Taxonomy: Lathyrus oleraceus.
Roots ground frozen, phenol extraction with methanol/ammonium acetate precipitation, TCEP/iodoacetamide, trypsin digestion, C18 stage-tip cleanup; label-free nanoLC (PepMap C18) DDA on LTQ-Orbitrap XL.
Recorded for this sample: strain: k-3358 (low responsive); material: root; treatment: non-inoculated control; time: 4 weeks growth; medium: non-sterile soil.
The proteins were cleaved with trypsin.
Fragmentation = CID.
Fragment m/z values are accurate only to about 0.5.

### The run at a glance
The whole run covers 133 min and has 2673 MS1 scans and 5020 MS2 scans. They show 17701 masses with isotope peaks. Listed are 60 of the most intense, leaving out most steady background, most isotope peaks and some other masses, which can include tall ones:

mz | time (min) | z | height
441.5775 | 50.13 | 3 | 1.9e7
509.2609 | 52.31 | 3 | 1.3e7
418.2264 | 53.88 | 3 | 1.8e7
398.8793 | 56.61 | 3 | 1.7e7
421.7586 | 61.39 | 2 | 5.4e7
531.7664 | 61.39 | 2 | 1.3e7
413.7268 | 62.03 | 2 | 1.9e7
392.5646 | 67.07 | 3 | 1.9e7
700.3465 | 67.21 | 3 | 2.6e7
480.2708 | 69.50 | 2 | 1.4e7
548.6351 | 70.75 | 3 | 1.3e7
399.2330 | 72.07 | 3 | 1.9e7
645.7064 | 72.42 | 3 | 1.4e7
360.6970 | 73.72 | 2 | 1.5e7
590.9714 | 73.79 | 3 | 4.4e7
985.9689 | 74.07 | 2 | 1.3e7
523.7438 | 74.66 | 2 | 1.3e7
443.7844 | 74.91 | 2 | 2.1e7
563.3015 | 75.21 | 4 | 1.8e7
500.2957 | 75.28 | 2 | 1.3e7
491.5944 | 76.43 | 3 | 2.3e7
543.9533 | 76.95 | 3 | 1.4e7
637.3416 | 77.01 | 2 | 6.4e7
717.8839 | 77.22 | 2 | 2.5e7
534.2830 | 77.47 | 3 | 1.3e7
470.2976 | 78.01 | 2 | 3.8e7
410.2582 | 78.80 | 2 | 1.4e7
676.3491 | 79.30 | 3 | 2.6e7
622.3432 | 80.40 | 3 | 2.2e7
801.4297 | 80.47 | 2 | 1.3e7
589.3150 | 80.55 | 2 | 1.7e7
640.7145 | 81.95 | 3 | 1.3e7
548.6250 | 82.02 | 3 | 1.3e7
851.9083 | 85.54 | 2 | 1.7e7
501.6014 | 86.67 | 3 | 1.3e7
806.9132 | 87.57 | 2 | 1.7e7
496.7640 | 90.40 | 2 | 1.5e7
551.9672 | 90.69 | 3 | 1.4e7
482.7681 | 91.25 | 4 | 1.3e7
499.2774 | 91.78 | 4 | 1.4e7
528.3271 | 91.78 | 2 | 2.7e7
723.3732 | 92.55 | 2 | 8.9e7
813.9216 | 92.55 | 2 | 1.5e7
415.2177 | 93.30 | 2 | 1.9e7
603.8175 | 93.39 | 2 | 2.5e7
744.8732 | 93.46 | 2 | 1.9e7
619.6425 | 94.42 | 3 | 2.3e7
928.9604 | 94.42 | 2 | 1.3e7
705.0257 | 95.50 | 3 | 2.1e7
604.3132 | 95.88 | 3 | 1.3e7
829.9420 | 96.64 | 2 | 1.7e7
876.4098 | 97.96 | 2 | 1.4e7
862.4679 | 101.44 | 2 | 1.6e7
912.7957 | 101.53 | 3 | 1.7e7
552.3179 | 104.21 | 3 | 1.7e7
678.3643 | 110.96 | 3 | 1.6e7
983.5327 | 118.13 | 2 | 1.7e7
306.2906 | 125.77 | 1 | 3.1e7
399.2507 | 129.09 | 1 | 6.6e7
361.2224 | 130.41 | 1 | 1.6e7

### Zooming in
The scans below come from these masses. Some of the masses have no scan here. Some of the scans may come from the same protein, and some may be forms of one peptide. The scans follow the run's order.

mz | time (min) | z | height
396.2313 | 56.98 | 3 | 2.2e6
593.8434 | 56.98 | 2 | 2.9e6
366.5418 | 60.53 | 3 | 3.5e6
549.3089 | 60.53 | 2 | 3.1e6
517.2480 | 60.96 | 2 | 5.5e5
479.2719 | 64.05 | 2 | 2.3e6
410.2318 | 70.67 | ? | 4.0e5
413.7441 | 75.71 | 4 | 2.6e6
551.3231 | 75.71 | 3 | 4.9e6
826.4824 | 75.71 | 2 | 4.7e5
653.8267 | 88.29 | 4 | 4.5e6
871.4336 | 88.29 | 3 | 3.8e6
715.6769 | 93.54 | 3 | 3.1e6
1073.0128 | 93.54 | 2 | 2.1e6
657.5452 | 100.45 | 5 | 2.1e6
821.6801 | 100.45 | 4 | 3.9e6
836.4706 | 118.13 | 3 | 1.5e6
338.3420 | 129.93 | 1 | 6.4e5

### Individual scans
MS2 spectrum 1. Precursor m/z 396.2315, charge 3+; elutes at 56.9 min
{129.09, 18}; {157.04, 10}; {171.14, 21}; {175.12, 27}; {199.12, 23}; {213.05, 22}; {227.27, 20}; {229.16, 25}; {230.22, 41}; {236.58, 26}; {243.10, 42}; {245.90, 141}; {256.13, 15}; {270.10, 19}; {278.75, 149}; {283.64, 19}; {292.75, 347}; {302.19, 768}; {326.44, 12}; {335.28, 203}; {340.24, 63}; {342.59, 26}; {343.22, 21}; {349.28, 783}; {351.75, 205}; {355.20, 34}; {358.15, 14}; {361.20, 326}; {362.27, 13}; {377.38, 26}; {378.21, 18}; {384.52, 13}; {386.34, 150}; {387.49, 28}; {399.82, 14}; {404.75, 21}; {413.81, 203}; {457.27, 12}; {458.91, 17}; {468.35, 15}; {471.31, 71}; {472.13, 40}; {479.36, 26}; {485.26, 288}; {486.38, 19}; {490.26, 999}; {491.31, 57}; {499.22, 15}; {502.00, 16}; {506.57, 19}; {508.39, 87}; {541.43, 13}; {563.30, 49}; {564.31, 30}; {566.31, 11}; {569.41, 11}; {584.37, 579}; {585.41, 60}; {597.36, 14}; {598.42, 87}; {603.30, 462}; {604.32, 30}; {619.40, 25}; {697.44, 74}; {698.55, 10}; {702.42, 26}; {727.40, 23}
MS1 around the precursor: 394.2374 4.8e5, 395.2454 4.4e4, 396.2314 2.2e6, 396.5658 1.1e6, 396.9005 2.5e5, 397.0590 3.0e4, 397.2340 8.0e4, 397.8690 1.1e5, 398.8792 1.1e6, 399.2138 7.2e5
What each peak is:
y1	175.12
y3	361.20
y4	490.26
y4^2+	245.90
y5	603.30
y5^2+	302.19
y6	702.42
y6^2+	351.75
y9^2+	479.36
b2	230.22
b4	386.34
b5	485.26
b5^2+	243.10
b6	584.37
b6^2+	292.75
b7	697.44
b7^2+	349.28
b8^2+	413.81
b9^2+	471.31
y2-17	229.16
y3 13C	362.27
b4 13C	387.49
b5 13C	486.38
y4 13C	491.31
b6 13C	585.41
y5 13C	604.32
b7 13C	698.55
Proposed peptide: TKGVVVLEDAR, secure
Protein: a variant or close relative of Leghemoglobin-1 (KIW84_030845, A0A9D4XQT3)

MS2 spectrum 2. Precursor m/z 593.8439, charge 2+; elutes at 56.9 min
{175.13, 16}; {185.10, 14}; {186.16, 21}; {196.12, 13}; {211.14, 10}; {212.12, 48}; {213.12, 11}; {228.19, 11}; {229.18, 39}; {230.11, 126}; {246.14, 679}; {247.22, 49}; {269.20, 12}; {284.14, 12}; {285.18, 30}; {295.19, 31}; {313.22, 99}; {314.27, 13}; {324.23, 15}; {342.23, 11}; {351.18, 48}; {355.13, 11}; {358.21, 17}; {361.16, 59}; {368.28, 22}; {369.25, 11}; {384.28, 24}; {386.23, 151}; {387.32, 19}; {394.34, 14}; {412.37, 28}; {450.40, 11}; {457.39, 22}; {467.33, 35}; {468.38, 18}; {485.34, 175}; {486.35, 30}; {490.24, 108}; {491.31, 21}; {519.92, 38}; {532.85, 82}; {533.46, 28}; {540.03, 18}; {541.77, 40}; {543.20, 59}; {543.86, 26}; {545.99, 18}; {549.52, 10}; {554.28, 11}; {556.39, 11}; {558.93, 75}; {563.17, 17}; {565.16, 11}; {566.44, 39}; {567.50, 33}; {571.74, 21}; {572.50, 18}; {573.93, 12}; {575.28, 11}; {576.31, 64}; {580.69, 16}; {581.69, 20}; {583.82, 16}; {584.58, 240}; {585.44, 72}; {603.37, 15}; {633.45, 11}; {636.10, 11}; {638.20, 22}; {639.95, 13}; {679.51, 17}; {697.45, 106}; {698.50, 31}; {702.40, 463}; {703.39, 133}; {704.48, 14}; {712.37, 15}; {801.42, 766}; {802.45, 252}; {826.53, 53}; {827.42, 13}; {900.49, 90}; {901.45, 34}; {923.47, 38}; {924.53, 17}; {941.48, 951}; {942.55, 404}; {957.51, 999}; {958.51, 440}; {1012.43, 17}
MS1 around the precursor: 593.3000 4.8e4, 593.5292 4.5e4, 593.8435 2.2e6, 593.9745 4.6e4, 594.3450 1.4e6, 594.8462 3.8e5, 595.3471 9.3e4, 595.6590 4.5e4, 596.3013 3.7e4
The same neutral mass as scan 1, at another charge and at about the same time. Recurring here: that scan's b2, b4, b5, b7, y3, y4 and y6.
What each peak is:
y2	246.14
y3	361.16
y4	490.24
y6	702.40
y7	801.42
y8	900.49
y9	957.51
b2	230.11
b4	386.23
b5	485.34
b7	697.45
b8	826.53
b9	941.48
y2-17	229.18
b2-18	212.12
b4-18	368.28
b5-18	467.33
b6-18	566.44
b9-18	923.47
a5	457.39
b4 13C	387.32
b5 13C	486.35
y4 13C	491.31
b7 13C	698.50
y6 13C	703.39
y7 13C	802.45
b8 13C	827.42
y8 13C	901.45
b9 13C	942.55
y9 13C	958.51
Proposed peptide: TKGVVVLEDAR, secure
Protein: a variant or close relative of Leghemoglobin-1 (KIW84_030845, A0A9D4XQT3)

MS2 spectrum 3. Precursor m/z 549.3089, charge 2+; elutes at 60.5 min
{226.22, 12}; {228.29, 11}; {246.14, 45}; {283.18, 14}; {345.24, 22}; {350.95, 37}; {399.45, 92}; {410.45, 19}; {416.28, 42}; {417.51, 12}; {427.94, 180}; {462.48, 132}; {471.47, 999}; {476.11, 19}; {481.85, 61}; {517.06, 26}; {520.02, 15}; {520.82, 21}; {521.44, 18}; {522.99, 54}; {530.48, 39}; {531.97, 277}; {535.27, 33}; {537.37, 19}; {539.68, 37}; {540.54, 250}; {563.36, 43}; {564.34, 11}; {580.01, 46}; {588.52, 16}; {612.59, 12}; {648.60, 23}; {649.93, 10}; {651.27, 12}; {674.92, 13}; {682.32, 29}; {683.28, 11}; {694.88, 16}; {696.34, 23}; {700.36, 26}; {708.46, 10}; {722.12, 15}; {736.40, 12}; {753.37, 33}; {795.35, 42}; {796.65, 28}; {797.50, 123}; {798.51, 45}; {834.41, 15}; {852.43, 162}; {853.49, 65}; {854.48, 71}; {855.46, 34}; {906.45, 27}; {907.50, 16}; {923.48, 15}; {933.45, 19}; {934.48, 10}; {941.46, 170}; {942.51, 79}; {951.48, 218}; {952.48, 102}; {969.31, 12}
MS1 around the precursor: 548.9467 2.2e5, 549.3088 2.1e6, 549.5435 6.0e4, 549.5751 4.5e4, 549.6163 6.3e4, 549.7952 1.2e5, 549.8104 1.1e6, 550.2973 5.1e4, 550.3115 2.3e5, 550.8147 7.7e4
What each peak is:
y2	246.14
y3	345.24
y4	416.28
y5	563.36
y6	700.36
y6^2+	350.95
y7	797.50
y7^2+	399.45
y8	854.48
y8^2+	427.94
y9	941.46
y9^2+	471.47
y10^2+	520.82
b6	535.27
b7	682.32
b8	753.37
b9	852.43
b10	951.48
y9-18^2+	462.48
precursor-18^2+	540.54
y5 13C	564.34
b7 13C	683.28
y7 13C	798.51
b9 13C	853.49
y8 13C	855.46
y9 13C	942.51
b10 13C	952.48
Proposed peptide: GVSGPHFAVVK, secure
Protein: a variant or close relative of Leghemoglobin-1 (KIW84_030845, A0A9D4XQT3)

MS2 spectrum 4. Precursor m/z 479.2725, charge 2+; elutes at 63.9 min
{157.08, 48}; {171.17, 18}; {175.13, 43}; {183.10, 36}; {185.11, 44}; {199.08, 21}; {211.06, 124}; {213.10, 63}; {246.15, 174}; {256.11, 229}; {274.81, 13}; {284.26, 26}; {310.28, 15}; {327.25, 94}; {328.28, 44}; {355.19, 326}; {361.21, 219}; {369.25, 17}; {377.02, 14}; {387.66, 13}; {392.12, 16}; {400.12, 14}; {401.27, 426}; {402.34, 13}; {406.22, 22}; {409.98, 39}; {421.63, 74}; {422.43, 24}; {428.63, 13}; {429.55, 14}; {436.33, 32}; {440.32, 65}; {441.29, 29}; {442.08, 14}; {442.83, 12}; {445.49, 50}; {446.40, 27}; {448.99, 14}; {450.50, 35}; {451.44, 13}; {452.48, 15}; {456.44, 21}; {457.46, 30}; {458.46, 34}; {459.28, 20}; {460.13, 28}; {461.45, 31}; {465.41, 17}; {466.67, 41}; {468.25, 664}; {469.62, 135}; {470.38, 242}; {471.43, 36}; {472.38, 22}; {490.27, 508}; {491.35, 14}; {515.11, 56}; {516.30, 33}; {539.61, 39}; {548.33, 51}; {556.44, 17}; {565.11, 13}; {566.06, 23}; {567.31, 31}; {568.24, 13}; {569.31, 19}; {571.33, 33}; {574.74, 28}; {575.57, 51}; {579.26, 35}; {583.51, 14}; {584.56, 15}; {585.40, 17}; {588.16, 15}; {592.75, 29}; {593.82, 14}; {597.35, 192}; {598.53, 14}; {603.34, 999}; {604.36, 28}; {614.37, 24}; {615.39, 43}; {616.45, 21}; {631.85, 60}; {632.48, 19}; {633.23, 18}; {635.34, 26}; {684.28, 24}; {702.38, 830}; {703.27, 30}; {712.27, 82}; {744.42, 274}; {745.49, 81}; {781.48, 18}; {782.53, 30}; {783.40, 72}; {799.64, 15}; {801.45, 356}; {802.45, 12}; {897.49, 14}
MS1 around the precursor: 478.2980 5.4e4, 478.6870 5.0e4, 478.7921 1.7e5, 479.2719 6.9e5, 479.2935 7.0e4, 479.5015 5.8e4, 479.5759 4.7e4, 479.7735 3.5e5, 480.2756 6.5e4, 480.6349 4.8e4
Relative to scan 1, this peptide measures about 229.14 Da lighter. Recurring here: scan 1's y1, y3, y4, y5 and y6. Moved by the same mass: scan 1's b5 to 256.11 (b3 here), b6 to 355.19 (b4 here), b7 to 468.25 (b5 here).
What each peak is:
y1	175.13
y2	246.15
y3	361.21
y4	490.27
y5	603.34
y6	702.38
y7	801.45
y7^2+	401.27
b3	256.11
b4	355.19
b5	468.25
b6	597.35
b7	712.27
b6-18	579.26
a4	327.25
a5	440.32
precursor-18^2+	470.38
y4 13C	491.35
b6 13C	598.53
y5 13C	604.36
y6 13C	703.27
y7 13C	802.45
Proposed peptide: GVVVLEDAR, secure
Protein: a variant or close relative of Leghemoglobin-1 (KIW84_030845, A0A9D4XQT3)

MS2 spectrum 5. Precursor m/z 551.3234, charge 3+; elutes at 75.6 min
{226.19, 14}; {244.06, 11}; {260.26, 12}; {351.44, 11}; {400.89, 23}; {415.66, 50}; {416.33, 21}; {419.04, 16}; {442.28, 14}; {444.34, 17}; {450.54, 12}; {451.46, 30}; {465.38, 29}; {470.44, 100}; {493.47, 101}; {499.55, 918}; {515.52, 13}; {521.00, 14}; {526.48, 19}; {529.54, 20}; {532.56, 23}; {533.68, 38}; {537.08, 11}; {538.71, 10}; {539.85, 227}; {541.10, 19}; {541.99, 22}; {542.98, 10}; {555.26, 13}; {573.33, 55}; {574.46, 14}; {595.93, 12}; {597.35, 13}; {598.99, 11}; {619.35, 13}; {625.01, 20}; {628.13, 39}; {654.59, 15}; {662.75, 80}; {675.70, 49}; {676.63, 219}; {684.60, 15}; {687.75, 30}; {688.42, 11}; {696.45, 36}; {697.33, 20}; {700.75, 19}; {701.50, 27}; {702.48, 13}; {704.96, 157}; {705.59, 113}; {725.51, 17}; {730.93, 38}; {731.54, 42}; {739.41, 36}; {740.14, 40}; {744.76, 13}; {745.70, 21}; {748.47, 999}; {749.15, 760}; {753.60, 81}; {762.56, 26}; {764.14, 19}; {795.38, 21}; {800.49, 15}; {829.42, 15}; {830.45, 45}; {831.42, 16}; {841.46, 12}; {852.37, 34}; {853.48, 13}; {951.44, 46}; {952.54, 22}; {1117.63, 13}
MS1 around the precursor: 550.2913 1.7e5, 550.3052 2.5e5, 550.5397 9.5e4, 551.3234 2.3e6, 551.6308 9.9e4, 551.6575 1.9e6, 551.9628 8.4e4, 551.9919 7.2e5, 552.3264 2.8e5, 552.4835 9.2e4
Compared with scan 3, the neutral mass is about 554.35 Da heavier. Shared peaks include scan 3's b9 and b10. Moved by the same mass, divided by the ion's charge: that scan's y6^2+ to 628.13 (y11^2+ here), y7^2+ to 676.63 (y12^2+ here), y8^2+ to 704.96 (y13^2+ here), y9^2+ to 748.47 (y14^2+ here).
What each peak is:
y5	573.33
y6	701.50
y7^2+	400.89
y11^2+	628.13
y12^2+	676.63
y12^3+	451.46
y13^2+	704.96
y13^3+	470.44
y14^2+	748.47
y14^3+	499.55
b9	852.37
b10	951.44
b15^2+	753.60
y14-18^2+	739.41
y14-18^3+	493.47
y5 13C	574.46
y6 13C	702.48
b9 13C	853.48
Proposed peptide: GVSGPHFAVVKEALLK, secure
Protein: a variant or close relative of Leghemoglobin-1 (KIW84_030845, A0A9D4XQT3)

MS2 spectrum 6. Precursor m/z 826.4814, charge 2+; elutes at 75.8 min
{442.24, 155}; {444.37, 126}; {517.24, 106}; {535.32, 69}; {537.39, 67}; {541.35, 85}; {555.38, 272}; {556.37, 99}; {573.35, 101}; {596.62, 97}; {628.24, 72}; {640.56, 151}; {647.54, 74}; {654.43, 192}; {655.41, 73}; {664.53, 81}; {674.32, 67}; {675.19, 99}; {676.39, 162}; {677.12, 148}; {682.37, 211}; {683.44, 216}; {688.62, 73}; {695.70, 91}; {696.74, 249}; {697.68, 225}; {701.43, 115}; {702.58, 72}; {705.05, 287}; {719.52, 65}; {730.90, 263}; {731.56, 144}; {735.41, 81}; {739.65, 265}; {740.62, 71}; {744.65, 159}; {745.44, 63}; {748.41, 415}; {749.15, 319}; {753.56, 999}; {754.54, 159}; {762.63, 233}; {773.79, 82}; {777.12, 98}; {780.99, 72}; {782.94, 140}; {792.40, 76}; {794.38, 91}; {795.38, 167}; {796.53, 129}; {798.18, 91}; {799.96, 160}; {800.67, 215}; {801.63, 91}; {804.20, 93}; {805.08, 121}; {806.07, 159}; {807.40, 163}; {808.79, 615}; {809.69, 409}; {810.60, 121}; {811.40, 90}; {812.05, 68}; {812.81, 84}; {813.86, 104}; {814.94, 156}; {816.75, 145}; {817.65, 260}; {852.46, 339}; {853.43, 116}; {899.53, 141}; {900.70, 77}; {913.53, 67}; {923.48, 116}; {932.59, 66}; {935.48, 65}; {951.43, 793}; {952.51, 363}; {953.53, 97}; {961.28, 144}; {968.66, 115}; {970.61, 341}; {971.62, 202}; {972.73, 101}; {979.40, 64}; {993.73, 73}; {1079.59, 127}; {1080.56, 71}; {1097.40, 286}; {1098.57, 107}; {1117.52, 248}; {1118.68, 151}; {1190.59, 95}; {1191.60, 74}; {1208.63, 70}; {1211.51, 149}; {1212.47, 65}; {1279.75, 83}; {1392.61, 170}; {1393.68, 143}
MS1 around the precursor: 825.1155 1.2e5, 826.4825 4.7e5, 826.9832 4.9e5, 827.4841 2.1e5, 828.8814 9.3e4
The same neutral mass as scan 5, in a different charge state and at about the same time. Recurring here: scan 5's b9, b10, y5, y6, y13^2+ and y14^2+.
What each peak is:
y4	444.37
y5	573.35
y6	701.43
y7	800.67
y8	899.53
y9	970.61
y10	1117.52
y13^2+	705.05
y14^2+	748.41
y15^2+	798.18
b6	535.32
b7	682.37
b9	852.46
b10	951.43
b11	1079.59
b12	1208.63
b13	1279.75
b14	1392.61
y5-18	555.38
y6-18	683.44
b6-18	517.24
b8-18	735.41
b12-18	1190.59
a7	654.43
b8 or b15^2+	753.56
precursor-18^2+	817.65
y5-18 13C	556.37
y7 13C	801.63
b9 13C	853.43
y8 13C	900.70
b10 13C	952.51
y9 13C	971.62
b11 13C	1080.56
y10 13C	1118.68
b14 13C	1393.68
Proposed peptide: GVSGPHFAVVKEALLK, secure
Protein: a variant or close relative of Leghemoglobin-1 (KIW84_030845, A0A9D4XQT3)

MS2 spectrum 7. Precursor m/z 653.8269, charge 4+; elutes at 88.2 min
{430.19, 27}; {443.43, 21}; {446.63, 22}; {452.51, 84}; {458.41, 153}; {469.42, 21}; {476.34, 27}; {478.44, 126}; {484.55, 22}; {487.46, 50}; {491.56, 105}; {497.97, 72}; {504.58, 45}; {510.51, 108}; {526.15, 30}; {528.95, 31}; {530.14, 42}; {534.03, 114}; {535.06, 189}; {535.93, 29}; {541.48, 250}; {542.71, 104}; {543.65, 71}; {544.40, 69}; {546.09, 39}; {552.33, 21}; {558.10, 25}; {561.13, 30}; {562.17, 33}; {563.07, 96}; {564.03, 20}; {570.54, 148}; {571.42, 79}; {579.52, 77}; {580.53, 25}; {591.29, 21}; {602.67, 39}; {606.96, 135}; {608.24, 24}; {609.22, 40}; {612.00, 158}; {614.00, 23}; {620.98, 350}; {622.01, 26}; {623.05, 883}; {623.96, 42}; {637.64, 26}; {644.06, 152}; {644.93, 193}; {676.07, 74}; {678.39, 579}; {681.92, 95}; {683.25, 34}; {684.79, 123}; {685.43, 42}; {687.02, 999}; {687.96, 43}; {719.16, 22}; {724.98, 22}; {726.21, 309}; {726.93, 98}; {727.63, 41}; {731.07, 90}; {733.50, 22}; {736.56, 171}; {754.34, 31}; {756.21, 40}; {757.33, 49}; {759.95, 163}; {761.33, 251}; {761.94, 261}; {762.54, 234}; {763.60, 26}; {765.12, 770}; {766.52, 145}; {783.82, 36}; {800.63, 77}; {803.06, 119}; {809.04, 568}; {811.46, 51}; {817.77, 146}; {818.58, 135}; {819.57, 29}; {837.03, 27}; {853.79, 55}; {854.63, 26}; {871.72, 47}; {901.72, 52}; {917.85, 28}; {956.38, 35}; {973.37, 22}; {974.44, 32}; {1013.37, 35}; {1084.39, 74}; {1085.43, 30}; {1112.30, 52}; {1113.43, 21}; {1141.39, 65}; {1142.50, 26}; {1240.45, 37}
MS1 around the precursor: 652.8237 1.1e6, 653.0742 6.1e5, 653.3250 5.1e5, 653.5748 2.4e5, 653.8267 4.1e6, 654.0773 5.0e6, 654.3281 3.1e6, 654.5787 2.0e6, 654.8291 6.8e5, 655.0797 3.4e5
What each peak is:
y10^2+	541.48
y11^2+	623.05
y12^2+	687.02
y12^3+	458.41
y13^2+	736.56
y13^3+	491.56
y14^2+	765.12
y14^3+	510.51
y16^3+	563.07
y19^3+	681.92
y20^3+	731.07
y21^3+	759.95
y22^3+	809.04
b7	811.46
b10	1084.39
b11	1141.39
b12^2+	620.98
b13^2+	684.79
b14^2+	766.52
b12-18^2+	612.00
y15^3+ or b10-18^2+	534.03
b10 13C	1085.43
b11 13C	1142.50
Proposed peptide: GMFSFLKDSAGVQYSPTLQAHAEK, secure
Protein: Leghemoglobin-1 (KIW84_030845, A0A9D4XQT3)

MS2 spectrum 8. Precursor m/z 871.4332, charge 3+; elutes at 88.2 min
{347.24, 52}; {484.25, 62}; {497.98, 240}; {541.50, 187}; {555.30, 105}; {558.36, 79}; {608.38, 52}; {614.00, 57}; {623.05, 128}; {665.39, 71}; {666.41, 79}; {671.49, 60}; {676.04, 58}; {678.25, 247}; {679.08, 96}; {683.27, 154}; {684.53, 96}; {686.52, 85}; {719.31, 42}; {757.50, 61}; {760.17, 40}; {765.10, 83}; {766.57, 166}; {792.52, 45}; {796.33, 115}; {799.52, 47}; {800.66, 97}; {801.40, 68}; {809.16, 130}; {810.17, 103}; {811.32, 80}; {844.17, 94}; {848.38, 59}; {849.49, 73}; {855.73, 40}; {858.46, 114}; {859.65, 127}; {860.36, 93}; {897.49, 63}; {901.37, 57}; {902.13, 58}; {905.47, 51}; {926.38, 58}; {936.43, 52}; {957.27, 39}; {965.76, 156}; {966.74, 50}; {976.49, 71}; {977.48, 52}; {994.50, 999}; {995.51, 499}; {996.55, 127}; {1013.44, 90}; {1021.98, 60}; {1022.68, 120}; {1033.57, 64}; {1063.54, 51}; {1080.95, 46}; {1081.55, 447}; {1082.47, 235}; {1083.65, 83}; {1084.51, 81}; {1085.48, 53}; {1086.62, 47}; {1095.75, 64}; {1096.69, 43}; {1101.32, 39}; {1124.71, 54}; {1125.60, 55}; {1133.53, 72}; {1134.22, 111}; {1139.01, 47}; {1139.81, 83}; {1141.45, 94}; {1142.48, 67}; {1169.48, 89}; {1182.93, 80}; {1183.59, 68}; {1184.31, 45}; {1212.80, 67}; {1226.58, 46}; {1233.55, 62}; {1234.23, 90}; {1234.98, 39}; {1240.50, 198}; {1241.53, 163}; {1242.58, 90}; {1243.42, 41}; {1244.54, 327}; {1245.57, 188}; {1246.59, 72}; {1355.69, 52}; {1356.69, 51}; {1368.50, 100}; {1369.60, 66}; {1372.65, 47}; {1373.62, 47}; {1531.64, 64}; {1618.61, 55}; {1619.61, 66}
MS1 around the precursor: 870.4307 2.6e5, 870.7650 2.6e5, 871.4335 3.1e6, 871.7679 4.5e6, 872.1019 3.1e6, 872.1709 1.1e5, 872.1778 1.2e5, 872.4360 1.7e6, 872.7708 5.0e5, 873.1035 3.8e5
The same neutral mass as scan 7, at another charge and at about the same time. Shared peaks include that scan's b11, b14^2+, y10^2+ and y14^2+.
What each peak is:
y3	347.24
y4	484.25
y5	555.30
y7	796.33
y8	897.49
y9	994.50
y10	1081.55
y10^2+	541.50
y11	1244.54
y12	1372.65
y14^2+	765.10
y16^2+	844.17
y17^2+	901.37
y19^2+	1021.98
y21^2+	1139.01
b8	926.38
b9	1013.44
b11	1141.45
b12	1240.50
b13	1368.50
b14	1531.64
b14^2+	766.57
b15	1618.61
b16^2+	858.46
b21^2+	1133.53
b22^2+	1169.48
b23^2+	1233.55
y9-18	976.49
y10-18	1063.54
y11-18	1226.58
y12-17^2+ or y12-18^2+	678.25
y6 or b6	683.27
y15^2+ or b15-18^2+	800.66
y18^2+ or b18^2+	965.76
y9 13C	995.51
y10 13C	1082.47
b11 13C	1142.48
b12 13C	1241.53
y11 13C	1245.57
b13 13C	1369.60
y12 13C	1373.62
b15 13C	1619.61
Proposed peptide: GMFSFLKDSAGVQYSPTLQAHAEK, secure
Protein: Leghemoglobin-1 (KIW84_030845, A0A9D4XQT3)

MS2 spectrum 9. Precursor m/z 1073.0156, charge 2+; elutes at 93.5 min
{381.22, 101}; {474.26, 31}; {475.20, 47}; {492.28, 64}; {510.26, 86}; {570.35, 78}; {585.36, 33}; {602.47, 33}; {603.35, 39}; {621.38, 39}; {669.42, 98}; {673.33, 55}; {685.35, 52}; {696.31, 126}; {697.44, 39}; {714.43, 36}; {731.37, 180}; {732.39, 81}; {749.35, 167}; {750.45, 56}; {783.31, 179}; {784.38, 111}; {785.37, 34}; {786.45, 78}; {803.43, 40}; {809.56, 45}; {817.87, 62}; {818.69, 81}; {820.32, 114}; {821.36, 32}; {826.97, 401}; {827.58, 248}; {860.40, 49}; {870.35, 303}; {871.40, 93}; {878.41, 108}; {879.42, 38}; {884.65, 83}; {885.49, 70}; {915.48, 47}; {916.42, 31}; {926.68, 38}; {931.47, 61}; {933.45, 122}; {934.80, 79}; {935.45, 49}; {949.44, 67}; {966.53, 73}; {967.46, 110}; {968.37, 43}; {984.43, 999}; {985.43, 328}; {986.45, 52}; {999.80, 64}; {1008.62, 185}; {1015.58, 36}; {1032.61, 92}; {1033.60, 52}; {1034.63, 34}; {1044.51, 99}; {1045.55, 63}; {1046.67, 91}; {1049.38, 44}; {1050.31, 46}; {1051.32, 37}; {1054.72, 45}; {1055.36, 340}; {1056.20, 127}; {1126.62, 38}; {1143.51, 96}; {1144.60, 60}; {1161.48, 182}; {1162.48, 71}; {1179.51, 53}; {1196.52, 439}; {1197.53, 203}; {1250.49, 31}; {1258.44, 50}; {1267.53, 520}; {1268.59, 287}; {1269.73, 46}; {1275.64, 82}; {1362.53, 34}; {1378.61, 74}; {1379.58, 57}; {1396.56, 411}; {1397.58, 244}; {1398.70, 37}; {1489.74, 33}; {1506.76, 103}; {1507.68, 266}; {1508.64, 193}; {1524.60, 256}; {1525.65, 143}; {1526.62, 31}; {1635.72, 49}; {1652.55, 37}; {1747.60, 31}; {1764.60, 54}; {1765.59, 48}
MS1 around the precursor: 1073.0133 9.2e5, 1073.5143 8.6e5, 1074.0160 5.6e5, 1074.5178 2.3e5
What each peak is:
y3	381.22
y4	510.26
y5	696.31
y6	783.31
y7	870.35
y8	984.43
y10	1196.52
y11	1267.53
y12	1396.56
y13	1524.60
y14^2+	826.97
y15^2+	884.65
y17^2+	1008.62
b6	749.35
b7	878.41
b8	949.44
b10	1161.48
b11	1275.64
b12	1362.53
b15	1764.60
y4-18	492.28
y10-17	1179.51
y11-17	1250.49
y12-18	1378.61
y13-18	1506.76
y13-17	1507.68
b4-18	475.20
b5-18	603.35
b6-18	731.37
b7-18	860.40
b8-18	931.47
b9-18	1044.51
b10-18	1143.51
b11-17	1258.44
y5 13C	697.44
b6-18 13C	732.39
b6 13C	750.45
y6 13C	784.38
y7 13C	871.40
b7 13C	879.42
y8 13C	985.43
b10 13C	1162.48
y10 13C	1197.53
y11 13C	1268.59
y12 13C	1397.58
y13-17 13C	1508.64
y13 13C	1525.65
b15 13C	1765.59
Proposed peptide: [+42.0106]-SFTDKQEALVNSSWESFK, secure
Protein: Leghemoglobin-1 (KIW84_030845, A0A9D4XQT3)

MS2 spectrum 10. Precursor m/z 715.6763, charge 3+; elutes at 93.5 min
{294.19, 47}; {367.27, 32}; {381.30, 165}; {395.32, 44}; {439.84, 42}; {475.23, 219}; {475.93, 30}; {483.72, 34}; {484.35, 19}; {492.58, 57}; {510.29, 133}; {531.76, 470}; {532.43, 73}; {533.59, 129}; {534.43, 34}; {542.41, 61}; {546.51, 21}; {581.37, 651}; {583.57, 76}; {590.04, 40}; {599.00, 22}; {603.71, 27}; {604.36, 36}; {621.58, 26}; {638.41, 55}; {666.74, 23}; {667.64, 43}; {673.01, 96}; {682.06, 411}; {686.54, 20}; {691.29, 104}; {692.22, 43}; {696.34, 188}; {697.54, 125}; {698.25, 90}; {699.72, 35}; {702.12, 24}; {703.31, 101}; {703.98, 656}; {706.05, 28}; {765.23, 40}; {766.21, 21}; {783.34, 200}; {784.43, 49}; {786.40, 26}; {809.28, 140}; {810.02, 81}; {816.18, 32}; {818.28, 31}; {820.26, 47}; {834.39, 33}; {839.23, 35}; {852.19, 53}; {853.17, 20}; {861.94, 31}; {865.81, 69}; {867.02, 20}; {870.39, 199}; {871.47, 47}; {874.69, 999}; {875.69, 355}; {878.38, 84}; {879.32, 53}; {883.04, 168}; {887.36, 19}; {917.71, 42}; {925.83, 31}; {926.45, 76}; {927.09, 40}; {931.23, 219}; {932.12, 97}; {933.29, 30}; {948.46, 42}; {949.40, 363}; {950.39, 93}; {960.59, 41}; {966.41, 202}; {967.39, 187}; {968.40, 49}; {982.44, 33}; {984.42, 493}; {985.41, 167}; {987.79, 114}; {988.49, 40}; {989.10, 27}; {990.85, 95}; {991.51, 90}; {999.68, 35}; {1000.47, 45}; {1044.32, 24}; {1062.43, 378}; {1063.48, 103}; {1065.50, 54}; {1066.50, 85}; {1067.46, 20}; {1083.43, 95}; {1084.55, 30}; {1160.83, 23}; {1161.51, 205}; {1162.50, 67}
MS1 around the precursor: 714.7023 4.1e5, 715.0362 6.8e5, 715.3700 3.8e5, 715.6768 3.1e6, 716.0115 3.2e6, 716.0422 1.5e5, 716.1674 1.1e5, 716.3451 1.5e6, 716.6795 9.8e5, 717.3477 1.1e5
The same neutral mass as scan 9, in a different charge state and at about the same time. The peaks in common include scan 9's b8, b10, y3, y4, y5, y6, y7 and y8.
What each peak is:
y2	294.19
y3	381.30
y4	510.29
y5	696.34
y6	783.34
y7	870.39
y8	984.42
y9	1083.43
y9^2+	542.41
b7	878.38
b8	949.40
b9	1062.43
b9^2+	531.76
b10	1161.51
b10^2+	581.37
b11^2+	638.41
b12^2+	682.06
b15^2+	883.04
y8-18	966.41
y9-17	1066.50
b8^2+ or b4-18	475.23
b12-18^2+ or y17^3+	673.01
y6 13C	784.43
y7 13C	871.47
b7 13C	879.32
b8 13C	950.39
y8 13C	985.41
b9 13C	1063.48
y9-17 13C	1067.46
y9 13C	1084.55
b10 13C	1162.50
Proposed peptide: [+42.0106]-SFTDKQEALVNSSWESFK, secure
Protein: Leghemoglobin-1 (KIW84_030845, A0A9D4XQT3)

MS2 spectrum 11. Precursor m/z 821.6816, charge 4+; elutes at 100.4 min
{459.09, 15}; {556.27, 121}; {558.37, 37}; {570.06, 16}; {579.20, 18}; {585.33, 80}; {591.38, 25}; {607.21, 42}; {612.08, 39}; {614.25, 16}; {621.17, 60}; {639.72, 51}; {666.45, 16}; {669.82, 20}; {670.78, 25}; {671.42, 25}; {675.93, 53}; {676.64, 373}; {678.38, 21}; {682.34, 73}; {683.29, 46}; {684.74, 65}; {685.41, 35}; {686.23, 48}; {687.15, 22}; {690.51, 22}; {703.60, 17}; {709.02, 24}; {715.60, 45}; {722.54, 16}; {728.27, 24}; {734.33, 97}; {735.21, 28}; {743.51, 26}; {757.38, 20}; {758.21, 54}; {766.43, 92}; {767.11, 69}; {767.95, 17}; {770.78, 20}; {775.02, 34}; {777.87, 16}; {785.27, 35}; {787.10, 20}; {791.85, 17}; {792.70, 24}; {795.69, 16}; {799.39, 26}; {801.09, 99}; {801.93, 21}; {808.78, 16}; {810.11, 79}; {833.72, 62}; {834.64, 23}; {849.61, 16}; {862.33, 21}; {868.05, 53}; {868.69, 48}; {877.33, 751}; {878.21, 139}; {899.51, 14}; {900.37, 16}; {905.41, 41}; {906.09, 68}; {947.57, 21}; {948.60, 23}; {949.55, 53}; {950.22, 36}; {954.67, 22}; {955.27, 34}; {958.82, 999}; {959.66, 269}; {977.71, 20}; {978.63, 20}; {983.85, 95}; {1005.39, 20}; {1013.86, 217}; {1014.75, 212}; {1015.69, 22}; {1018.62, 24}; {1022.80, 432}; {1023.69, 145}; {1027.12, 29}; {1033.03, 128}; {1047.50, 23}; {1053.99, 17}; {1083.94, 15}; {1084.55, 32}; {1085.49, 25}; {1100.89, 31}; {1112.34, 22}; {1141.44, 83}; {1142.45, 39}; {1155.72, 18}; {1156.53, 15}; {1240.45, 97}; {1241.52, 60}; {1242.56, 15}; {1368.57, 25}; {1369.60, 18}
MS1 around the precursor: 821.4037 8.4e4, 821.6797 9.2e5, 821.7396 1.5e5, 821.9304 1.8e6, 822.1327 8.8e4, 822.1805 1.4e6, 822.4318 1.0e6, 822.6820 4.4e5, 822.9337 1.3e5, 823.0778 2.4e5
Compared with scan 7, this peptide measures about 671.42 Da heavier. Recurring here: that scan's b10, b11 and b14^2+. Shifted by that mass, divided by the ion's charge: that scan's y10^2+ to 877.33 (y16^2+ here), y11^2+ to 958.82 (y17^2+ here), y12^2+ to 1022.80 (y18^2+ here), y21^3+ to 983.85 (y27^3+ here).
What each peak is:
y5	591.38
y6	690.51
y8	947.57
y9	1018.62
y15^3+	556.27
y16^2+	877.33
y16^3+	585.33
y17^2+	958.82
y18^2+	1022.80
y27^3+	983.85
b10	1084.55
b11	1141.44
b12	1240.45
b13	1368.57
b14^2+	766.43
b15-18^2+	801.09
y20^3+ or y13^2+	734.33
y18-18^2+ or y18-17^2+	1013.86
b10 13C	1085.49
b11 13C	1142.45
b12 13C	1241.52
b13 13C	1369.60
Proposed peptide: GMFSFLKDSAGVQYSPTLQAHAEKVFGLVR, secure
Protein: Leghemoglobin-1 (KIW84_030845, A0A9D4XQT3)

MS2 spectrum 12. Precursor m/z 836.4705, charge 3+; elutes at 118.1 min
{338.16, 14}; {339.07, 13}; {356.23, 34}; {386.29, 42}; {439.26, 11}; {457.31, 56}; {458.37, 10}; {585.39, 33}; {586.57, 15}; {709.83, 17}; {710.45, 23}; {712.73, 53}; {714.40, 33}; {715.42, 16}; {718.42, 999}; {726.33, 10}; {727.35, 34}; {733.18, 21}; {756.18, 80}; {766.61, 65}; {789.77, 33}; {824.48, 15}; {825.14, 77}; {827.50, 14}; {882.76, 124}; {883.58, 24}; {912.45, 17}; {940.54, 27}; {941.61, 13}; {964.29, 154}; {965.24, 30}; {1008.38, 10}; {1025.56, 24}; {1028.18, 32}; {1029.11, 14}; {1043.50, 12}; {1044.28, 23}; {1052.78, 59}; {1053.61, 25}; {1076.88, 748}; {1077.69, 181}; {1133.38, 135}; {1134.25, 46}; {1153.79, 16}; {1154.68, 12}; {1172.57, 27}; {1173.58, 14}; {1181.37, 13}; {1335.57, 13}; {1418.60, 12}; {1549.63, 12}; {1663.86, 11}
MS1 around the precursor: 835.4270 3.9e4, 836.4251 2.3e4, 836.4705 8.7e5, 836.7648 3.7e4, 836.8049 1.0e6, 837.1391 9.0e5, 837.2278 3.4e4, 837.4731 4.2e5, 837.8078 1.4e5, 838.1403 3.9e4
What each peak is:
y4	386.29
y5	457.31
y6	585.39
y7	714.40
y8	827.50
y9	940.54
y13^2+	733.18
y14^2+	789.77
y16^2+	882.76
y17^2+	964.29
y18^2+	1028.18
y19^2+	1076.88
y19^3+	718.42
y20^2+	1133.38
b3	356.23
b6-17	727.35
b9-18	1025.56
b18-18^2+	1052.78
y5 13C	458.37
y6 13C	586.57
y7 13C	715.42
y9 13C	941.61
Proposed peptide: QNLPQYSVLFYTIILEKAPAAK, secure
Protein: Leghemoglobin-1 (KIW84_030845, A0A9D4XQT3)

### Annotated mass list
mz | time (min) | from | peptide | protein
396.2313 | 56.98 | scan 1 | TKGVVVLEDAR | a variant or close relative of Leghemoglobin-1 (A0A9D4XQT3)
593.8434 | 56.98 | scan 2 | TKGVVVLEDAR | a variant or close relative of Leghemoglobin-1 (A0A9D4XQT3)
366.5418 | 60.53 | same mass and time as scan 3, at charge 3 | GVSGPHFAVVK | a variant or close relative of Leghemoglobin-1 (A0A9D4XQT3)
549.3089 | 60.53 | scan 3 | GVSGPHFAVVK | a variant or close relative of Leghemoglobin-1 (A0A9D4XQT3)
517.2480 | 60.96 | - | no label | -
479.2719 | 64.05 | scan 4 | GVVVLEDAR | a variant or close relative of Leghemoglobin-1 (A0A9D4XQT3)
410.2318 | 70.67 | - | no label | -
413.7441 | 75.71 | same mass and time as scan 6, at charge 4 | GVSGPHFAVVKEALLK | a variant or close relative of Leghemoglobin-1 (A0A9D4XQT3)
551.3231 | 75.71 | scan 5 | GVSGPHFAVVKEALLK | a variant or close relative of Leghemoglobin-1 (A0A9D4XQT3)
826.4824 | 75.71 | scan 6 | GVSGPHFAVVKEALLK | a variant or close relative of Leghemoglobin-1 (A0A9D4XQT3)
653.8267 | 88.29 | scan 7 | GMFSFLKDSAGVQYSPTLQAHAEK | Leghemoglobin-1 (A0A9D4XQT3)
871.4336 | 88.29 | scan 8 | GMFSFLKDSAGVQYSPTLQAHAEK | Leghemoglobin-1 (A0A9D4XQT3)
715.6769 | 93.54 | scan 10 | [+42.0106]-SFTDKQEALVNSSWESFK | Leghemoglobin-1 (A0A9D4XQT3)
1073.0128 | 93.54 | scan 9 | [+42.0106]-SFTDKQEALVNSSWESFK | Leghemoglobin-1 (A0A9D4XQT3)
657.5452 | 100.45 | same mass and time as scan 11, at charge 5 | GMFSFLKDSAGVQYSPTLQAHAEKVFGLVR | Leghemoglobin-1 (A0A9D4XQT3)
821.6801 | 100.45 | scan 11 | GMFSFLKDSAGVQYSPTLQAHAEKVFGLVR | Leghemoglobin-1 (A0A9D4XQT3)
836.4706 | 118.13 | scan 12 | QNLPQYSVLFYTIILEKAPAAK | Leghemoglobin-1 (A0A9D4XQT3)
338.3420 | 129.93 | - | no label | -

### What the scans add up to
- Scans 1, 2, 3, 4, 5, 6, 7, 8, 9, 10, 11 and 12: 8 peptides of Leghemoglobin-1 (KIW84_030845, A0A9D4XQT3) or of its close relatives.